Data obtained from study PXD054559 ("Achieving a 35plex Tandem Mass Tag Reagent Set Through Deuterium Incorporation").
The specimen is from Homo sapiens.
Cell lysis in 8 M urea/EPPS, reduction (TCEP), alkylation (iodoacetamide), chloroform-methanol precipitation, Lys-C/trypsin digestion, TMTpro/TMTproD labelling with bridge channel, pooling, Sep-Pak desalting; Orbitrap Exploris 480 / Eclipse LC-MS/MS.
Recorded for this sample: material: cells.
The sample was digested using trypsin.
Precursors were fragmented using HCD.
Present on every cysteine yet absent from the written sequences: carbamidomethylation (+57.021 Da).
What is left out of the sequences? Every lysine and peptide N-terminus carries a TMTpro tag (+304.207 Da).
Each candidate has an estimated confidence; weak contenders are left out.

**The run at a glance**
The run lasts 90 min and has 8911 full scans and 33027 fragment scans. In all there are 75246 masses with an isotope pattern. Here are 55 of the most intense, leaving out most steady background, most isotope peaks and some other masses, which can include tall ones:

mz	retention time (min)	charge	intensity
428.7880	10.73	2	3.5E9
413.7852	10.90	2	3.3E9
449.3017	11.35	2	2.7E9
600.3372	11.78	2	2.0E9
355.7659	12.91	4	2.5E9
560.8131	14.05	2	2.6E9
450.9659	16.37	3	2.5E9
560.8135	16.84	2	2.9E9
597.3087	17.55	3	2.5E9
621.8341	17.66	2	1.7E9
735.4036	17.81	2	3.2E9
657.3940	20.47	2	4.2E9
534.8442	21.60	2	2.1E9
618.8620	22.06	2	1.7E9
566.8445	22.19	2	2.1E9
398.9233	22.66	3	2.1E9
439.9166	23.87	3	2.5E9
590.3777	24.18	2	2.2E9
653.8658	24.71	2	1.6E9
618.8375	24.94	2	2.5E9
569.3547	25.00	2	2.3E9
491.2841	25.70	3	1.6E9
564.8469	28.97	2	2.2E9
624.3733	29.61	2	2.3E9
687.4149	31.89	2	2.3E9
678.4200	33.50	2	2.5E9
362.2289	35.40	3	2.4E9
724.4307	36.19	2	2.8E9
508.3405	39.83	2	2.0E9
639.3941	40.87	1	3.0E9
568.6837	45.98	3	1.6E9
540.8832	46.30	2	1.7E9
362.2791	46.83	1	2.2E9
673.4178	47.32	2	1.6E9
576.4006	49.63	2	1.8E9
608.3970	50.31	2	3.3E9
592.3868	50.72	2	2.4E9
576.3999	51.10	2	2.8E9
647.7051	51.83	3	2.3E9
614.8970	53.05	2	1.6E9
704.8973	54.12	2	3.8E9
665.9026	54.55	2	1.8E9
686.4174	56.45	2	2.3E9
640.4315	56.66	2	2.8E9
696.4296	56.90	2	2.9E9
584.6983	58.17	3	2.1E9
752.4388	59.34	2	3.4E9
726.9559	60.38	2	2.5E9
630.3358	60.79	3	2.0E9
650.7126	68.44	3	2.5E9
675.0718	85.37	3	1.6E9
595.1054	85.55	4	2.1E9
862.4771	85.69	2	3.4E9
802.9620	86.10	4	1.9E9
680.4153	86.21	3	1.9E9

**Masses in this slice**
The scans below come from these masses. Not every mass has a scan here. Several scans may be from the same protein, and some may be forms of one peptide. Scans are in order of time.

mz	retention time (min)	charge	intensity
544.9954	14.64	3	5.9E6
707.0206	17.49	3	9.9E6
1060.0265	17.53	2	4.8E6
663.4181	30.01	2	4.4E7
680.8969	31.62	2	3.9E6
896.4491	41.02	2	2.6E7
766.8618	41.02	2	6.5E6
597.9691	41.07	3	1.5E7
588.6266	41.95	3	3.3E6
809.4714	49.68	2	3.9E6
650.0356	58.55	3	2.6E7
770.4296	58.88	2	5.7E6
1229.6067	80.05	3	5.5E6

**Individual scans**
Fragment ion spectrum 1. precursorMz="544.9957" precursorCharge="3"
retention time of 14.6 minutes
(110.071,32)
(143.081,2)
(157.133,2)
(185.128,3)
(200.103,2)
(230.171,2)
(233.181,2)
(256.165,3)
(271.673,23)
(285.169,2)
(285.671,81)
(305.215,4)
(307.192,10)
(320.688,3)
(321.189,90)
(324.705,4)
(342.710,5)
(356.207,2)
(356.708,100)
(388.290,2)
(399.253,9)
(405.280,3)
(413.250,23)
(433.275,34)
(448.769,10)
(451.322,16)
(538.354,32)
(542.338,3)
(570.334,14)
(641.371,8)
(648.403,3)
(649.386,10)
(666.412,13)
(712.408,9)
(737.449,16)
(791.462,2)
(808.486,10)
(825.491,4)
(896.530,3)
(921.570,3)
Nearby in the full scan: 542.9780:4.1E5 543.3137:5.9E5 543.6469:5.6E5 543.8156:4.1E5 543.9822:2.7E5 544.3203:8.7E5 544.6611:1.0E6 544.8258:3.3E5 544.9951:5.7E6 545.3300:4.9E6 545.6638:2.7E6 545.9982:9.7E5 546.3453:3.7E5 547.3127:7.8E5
Ions assigned: 356.708 is b4++, 321.189 is b3++, 285.671 is b2++, 433.275 is b1, 538.354 is y2, 110.071 is imm(H), 413.250 is b5++, 451.322 is y1, 737.449 is y4, 570.334 is b2, 666.412 is y3, 448.769 is b6++, 808.486 is y5, 649.386 is y3-NH3, 712.408 is b4, 641.371 is b3, 305.215 is whole tag, 825.491 is b5, 324.705 is y3-H2O++, 896.530 is b6, 405.280 is a1, 185.128 is internal AL, 648.403 is y3-H2O, 256.165 is internal AAL, 542.338 is a2, 921.570 is y6, 157.133 is internal AL-CO, 200.103 is internal AQ, 791.462 is y5-NH3, 143.081 is internal AA
Peptide call: QHAALAAQSK [confident, 99%]
Source protein: Actin-binding LIM protein 1 (ABLIM1, O14639)

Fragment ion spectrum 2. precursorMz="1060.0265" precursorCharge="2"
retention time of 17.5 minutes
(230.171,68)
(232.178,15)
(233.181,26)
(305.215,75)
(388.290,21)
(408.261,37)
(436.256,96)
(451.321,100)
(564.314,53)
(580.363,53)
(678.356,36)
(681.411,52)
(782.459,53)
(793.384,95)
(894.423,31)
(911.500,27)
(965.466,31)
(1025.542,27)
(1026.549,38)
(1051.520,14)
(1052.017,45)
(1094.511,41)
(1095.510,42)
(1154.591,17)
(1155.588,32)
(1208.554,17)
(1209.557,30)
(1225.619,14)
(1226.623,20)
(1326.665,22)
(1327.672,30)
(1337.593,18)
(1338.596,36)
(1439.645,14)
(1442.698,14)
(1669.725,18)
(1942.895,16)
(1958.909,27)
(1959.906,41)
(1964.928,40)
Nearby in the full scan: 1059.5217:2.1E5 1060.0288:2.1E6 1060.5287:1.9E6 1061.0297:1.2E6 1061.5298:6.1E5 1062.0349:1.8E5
Ions assigned: 451.321 is y1, 436.256 is b1, 793.384 is b4, 305.215 is whole tag, 782.459 is y4, 580.363 is y2, 564.314 is b2, 681.411 is y3, 1095.510 is b7 13C, 1094.511 is b7, 408.261 is a1, 678.356 is b3, 965.466 is b6, 894.423 is b5, 1327.672 is y9 13C, 1025.542 is y6, 911.500 is y5, 1326.665 is y9, 1226.623 is y8 13C, 1337.593 is b9, 1154.591 is y7, 1208.554 is b8, 1225.619 is y8, 1051.520 is parent-NH3++
Peptide call: MQNDTAENETTEK [confident, 99%]
Source protein: Caldesmon (CALD1, Q05682)

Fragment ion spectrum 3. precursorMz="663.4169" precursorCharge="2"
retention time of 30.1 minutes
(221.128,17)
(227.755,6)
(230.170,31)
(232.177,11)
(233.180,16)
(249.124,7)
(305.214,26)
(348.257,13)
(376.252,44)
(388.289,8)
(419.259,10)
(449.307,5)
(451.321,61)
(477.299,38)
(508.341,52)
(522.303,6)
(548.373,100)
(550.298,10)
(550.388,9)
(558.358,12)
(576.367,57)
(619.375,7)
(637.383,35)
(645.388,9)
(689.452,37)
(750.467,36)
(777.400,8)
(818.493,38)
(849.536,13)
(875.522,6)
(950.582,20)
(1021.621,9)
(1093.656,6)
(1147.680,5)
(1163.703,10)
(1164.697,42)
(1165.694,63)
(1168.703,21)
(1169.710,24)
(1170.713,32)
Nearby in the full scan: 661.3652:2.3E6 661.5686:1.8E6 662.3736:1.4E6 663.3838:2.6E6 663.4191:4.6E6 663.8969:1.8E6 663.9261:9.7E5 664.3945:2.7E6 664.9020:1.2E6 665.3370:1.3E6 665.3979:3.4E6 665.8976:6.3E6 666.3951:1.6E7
Ions assigned: 548.373 is a3, 451.321 is y1, 576.367 is b3, 508.341 is y2, 376.252 is b1, 818.493 is b5, 477.299 is b2, 689.452 is b4, 750.467 is y4, 637.383 is y3, 305.214 is whole tag, 950.582 is y6, 849.536 is y5, 348.257 is a1, 558.358 is b3-H2O, 619.375 is y3-H2O, 875.522 is b6, 449.307 is a2
Peptide call: ATVIEGK [confident, 99%]
Source protein: Isoform 2 of Calsyntenin-1 (CLSTN1, O94985-2) (or a close relative)

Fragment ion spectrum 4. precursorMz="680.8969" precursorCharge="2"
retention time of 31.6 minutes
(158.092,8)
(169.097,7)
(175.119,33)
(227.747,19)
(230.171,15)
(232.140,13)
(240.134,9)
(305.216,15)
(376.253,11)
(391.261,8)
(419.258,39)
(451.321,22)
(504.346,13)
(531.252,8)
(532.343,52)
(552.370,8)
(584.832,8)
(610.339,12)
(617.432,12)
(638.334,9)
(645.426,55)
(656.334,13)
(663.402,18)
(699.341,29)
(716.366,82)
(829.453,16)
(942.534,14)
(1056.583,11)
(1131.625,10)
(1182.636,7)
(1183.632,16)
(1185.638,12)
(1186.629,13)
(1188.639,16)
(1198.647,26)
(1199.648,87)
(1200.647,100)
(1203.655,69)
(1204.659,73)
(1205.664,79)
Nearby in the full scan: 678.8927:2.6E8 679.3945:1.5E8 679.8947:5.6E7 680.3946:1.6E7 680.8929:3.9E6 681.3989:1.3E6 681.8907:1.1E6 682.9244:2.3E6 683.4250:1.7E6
Ions assigned: 716.366 is y8, 645.426 is b3, 532.343 is b2, 419.258 is b1, 175.119 is y1, 699.341 is y8-NH3, 829.453 is y9, 305.216 is whole tag, 942.534 is y10, 504.346 is a2, 617.432 is a3, 240.134 is internal PAA, 391.261 is a1, 158.092 is y1-NH3, 531.252 is y6-NH3
Peptide call: NLIPAAAGSSR [fairly confident, 90%]
Source protein: Plexin-A3 (PLXNA3, P51805)

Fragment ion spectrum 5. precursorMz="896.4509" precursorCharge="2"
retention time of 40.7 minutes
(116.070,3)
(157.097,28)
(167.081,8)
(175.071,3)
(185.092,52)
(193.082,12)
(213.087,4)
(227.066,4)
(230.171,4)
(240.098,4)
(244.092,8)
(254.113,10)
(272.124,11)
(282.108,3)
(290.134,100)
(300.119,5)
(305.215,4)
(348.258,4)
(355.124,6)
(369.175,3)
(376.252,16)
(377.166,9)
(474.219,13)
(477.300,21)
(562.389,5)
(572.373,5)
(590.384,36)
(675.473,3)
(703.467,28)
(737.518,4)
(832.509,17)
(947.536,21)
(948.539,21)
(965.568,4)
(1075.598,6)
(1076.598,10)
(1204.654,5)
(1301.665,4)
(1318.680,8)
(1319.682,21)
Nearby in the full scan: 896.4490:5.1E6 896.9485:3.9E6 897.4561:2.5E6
Ions assigned: 290.134 is y3, 185.092 is internal PS, 590.384 is b3, 703.467 is b4, 157.097 is internal PS-CO, 948.539 is b6 13C, 947.536 is b6, 477.300 is b2, 832.509 is b5, 376.252 is b1, 474.219 is y5, 193.082 is y2, 272.124 is y3-H2O, 377.166 is y4, 244.092 is internal DQ, 167.081 is internal PS-H2O, 1318.680 is b9, 1075.598 is b7, 562.389 is a3, 300.119 is internal DPS, 572.373 is b3-H2O, 1301.665 is b9-NH3, 213.087 is internal DP, 348.258 is a1, 305.215 is whole tag, 675.473 is a4, 282.108 is internal DPS-H2O, 175.071 is y2-H2O, 369.175 is internal PSPS
Peptide call: ATLLEDQQDPSPSS [confident, 99%]
Source protein: Echinoderm microtubule-associated protein-like 4 (EML4, Q9HC35)

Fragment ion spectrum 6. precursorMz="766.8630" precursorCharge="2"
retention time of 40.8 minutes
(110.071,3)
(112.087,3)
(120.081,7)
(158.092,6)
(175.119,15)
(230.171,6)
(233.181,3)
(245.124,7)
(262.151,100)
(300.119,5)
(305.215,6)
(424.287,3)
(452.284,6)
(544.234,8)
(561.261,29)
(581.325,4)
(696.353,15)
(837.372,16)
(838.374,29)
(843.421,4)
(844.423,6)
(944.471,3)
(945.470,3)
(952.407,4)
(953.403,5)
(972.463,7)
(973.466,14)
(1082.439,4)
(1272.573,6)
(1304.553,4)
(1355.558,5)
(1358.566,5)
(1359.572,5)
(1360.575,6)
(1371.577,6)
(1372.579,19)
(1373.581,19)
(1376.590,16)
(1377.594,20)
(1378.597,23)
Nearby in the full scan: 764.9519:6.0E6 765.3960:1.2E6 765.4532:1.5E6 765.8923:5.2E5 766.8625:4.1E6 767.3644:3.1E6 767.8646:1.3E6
Ions assigned: 262.151 is y2, 561.261 is y5, 837.372 is y7, 696.353 is b3, 175.119 is y1, 544.234 is y5-NH3, 972.463 is b5, 120.081 is imm(F), 245.124 is y2-NH3, 158.092 is y1-NH3, 452.284 is b1, 305.215 is whole tag, 300.119 is internal PSD, 843.421 is b4, 581.325 is b2, 952.407 is y8, 424.287 is a1, 945.470 is a5 13C, 944.471 is a5, 112.087 is imm(R-NH3)
Peptide call: FEDFEPSDSR [confident, 99%]
Source protein: E3 ubiquitin-protein ligase HECTD3 (HECTD3, Q5T447)

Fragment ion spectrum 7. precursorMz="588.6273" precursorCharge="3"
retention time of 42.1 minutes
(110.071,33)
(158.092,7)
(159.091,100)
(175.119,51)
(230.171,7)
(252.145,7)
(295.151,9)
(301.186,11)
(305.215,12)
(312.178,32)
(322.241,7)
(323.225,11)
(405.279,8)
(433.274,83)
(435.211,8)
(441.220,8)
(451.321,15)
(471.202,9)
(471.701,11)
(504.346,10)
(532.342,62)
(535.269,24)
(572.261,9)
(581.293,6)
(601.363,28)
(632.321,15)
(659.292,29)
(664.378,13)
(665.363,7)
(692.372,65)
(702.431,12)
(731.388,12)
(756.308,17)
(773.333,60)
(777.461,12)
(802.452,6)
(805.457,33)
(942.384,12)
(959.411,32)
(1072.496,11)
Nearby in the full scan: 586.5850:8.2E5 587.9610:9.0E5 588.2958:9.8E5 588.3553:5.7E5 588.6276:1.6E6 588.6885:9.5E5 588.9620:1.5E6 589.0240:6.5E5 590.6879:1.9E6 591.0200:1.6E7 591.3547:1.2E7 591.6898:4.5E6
Ions assigned: 159.091 is imm(W), 433.274 is b1, 692.372 is b3, 532.342 is b2, 773.333 is y6, 175.119 is y1, 110.071 is imm(H), 805.457 is b4, 312.178 is y2, 959.411 is y7, 659.292 is y5, 756.308 is y6-NH3, 664.378 is a3, 305.215 is whole tag, 942.384 is y7-NH3, 777.461 is a4, 1072.496 is y8, 471.701 is y7-NH3++, 504.346 is a2, 572.261 is y4, 295.151 is y2-NH3, 471.202 is y7-H2O++, 441.220 is y3, 405.279 is a1, 158.092 is y1-NH3
Peptide call: QVCLWNSMEHR [confident, 99%]
Source protein: Echinoderm microtubule-associated protein-like 4 (EML4, Q9HC35)

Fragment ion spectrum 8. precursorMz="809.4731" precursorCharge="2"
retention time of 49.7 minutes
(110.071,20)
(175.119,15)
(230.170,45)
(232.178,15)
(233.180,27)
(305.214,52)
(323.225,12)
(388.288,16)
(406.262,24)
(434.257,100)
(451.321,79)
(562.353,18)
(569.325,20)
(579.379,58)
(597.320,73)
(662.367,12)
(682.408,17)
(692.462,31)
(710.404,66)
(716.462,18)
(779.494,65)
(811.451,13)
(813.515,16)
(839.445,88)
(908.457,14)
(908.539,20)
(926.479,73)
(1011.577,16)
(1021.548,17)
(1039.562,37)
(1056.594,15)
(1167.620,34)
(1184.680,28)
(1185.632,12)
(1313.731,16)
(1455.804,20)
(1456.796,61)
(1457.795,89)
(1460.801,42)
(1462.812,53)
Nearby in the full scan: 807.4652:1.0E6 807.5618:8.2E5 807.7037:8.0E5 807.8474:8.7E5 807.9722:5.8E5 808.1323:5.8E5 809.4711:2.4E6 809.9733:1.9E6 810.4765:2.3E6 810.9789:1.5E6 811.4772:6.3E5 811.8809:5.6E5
Ions assigned: 434.257 is b1, 839.445 is b4, 451.321 is y1, 597.320 is b2, 926.479 is b5, 710.404 is b3, 779.494 is y4, 579.379 is y2, 305.214 is whole tag, 1039.562 is b6, 1167.620 is b7, 692.462 is y3, 1184.680 is y7, 406.262 is a1, 569.325 is a2, 908.539 is y5, 562.353 is y2-NH3, 1021.548 is b6-H2O, 682.408 is a3, 811.451 is a4
Peptide call: EYLESLQK [confident, 99%]
Source protein: Cell division cycle-associated 7-like protein (CDCA7L, Q96GN5)

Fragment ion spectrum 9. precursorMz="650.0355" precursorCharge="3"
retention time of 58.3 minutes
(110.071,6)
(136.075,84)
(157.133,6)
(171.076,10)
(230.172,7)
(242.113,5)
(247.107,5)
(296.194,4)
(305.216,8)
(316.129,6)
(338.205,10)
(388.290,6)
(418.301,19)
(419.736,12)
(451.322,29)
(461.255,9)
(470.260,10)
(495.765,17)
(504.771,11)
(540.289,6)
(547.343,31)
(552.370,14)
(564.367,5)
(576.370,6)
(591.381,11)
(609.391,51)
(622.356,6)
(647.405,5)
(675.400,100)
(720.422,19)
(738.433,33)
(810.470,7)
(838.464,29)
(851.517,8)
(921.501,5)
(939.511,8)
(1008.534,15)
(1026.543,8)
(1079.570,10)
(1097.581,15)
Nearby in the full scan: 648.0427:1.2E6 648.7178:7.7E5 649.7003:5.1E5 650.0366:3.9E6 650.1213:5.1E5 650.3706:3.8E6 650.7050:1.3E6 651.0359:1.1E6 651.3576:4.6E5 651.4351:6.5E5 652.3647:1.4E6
Ions assigned: 675.400 is b3, 136.075 is imm(Y), 609.391 is y3, 738.433 is y4, 547.343 is b2, 838.464 is b4, 451.322 is y1, 418.301 is b1, 720.422 is y4-H2O, 1008.534 is b6-H2O, 1097.581 is b7, 552.370 is y2, 591.381 is y3-H2O, 1079.570 is b7-H2O, 1026.543 is b6, 851.517 is y5, 939.511 is b5, 305.216 is whole tag, 810.470 is a4, 647.405 is a3, 921.501 is b5-H2O, 296.194 is y3-H2O++
Peptide call: LEQYTSAIEGTK [confident, 99%]
Source protein: Caldesmon (CALD1, Q05682)

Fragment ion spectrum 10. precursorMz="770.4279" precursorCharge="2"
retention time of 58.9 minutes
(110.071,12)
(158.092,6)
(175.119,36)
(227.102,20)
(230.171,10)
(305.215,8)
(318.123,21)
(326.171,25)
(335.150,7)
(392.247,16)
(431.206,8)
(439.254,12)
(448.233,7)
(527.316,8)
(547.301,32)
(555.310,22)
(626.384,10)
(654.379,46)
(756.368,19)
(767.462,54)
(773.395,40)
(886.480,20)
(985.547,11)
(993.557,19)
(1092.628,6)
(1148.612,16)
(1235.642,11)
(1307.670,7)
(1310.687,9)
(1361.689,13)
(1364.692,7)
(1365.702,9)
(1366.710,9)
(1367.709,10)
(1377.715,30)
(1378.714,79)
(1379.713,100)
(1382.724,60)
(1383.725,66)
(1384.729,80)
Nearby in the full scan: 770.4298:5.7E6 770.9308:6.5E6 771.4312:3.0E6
Ions assigned: 767.462 is b4, 654.379 is b3, 773.395 is y6, 175.119 is y1, 547.301 is y4, 326.171 is internal PEV, 555.310 is b2, 318.123 is y2-NH3, 227.102 is internal PE, 886.480 is y7, 756.368 is y6-NH3, 993.557 is b6, 1148.612 is y9, 392.247 is b1, 439.254 is internal VLPE, 985.547 is y8, 626.384 is a3, 527.316 is a2, 305.215 is whole tag, 431.206 is y3-NH3, 335.150 is y2, 448.233 is y3, 158.092 is y1-NH3, 1092.628 is b7
Peptide call: SYVLPEVICR [confident, 99%]
Source protein: DNA polymerase epsilon catalytic subunit A (POLE, Q07864)

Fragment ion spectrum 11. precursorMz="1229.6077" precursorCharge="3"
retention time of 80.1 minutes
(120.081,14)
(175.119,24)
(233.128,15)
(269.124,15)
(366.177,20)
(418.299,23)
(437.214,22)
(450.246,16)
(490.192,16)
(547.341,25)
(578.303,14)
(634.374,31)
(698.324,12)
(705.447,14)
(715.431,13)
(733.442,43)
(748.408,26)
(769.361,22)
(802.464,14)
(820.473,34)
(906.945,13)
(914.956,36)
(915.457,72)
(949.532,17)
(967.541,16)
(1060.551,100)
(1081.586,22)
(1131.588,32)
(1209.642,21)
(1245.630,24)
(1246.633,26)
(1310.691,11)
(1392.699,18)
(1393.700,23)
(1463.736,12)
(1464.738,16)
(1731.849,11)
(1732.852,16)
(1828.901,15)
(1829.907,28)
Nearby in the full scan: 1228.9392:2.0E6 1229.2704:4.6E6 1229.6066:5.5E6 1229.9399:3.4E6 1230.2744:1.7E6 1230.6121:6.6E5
Ions assigned: 1060.551 is y9, 915.457 is y17++ 13C, 733.442 is b4, 914.956 is y17++, 820.473 is b5, 1131.588 is y10, 634.374 is b3, 1829.907 is y17 13C, 748.408 is y6, 1246.633 is y11 13C, 547.341 is b2, 1245.630 is y11, 175.119 is y1, 418.299 is b1, 1393.700 is y12 13C, 1081.586 is b7, 437.214 is internal PPGNA, 1209.642 is b8, 366.177 is internal PPGN, 1392.699 is y12, 949.532 is b6-H2O, 1464.738 is y13 13C, 490.192 is internal PYND, 1732.852 is y16 13C, 450.246 is y3, 967.541 is b6, 1828.901 is y17, 269.124 is internal PGN, 120.081 is imm(F), 802.464 is b5-H2O, 705.447 is a4, 578.303 is y4, 715.431 is b4-H2O, 1463.736 is y13, 1310.691 is b9, 1731.849 is y16
Peptide call: LESVSFNQTGPYNDPPGNAFNAPSQGLQFQR picked at isotope +2 [fairly confident, 95%]
Source protein: Pre-mRNA cleavage complex 2 protein Pcf11 (PCF11, O94913)

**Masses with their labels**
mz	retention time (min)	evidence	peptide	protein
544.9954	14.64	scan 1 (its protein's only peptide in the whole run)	QHAALAAQSK	ABLIM1 (rests on one peptide)
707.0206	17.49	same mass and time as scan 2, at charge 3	MQNDTAENETTEK	CALD1
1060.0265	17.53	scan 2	MQNDTAENETTEK	CALD1
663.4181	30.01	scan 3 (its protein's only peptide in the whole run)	ATVIEGK	CLSTN1 (or a close relative) (rests on one peptide)
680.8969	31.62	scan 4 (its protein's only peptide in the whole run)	NLIPAAAGSSR	PLXNA3 (rests on one peptide)
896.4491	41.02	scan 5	ATLLEDQQDPSPSS	EML4
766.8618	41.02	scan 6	FEDFEPSDSR	HECTD3
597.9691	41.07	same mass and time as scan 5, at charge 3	ATLLEDQQDPSPSS	EML4
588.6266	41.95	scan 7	QVCLWNSMEHR	EML4
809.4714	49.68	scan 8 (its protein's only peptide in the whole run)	EYLESLQK	CDCA7L (rests on one peptide)
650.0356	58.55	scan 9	LEQYTSAIEGTK	CALD1
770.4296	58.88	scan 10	SYVLPEVICR	POLE
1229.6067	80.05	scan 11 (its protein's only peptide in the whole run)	LESVSFNQTGPYNDPPGNAFNAPSQGLQFQR picked at isotope +2	PCF11 (rests on one peptide)

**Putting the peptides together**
- Scans 2 and 9: 2 peptides of Caldesmon (CALD1, Q05682). These scans cover residues 137-149 and 679-690 of its 793 residues.
- Scans 5 and 7: 2 peptides of Echinoderm microtubule-associated protein-like 4 (EML4, Q9HC35). These scans cover residues 615-625 and 968-981 of its 981 residues.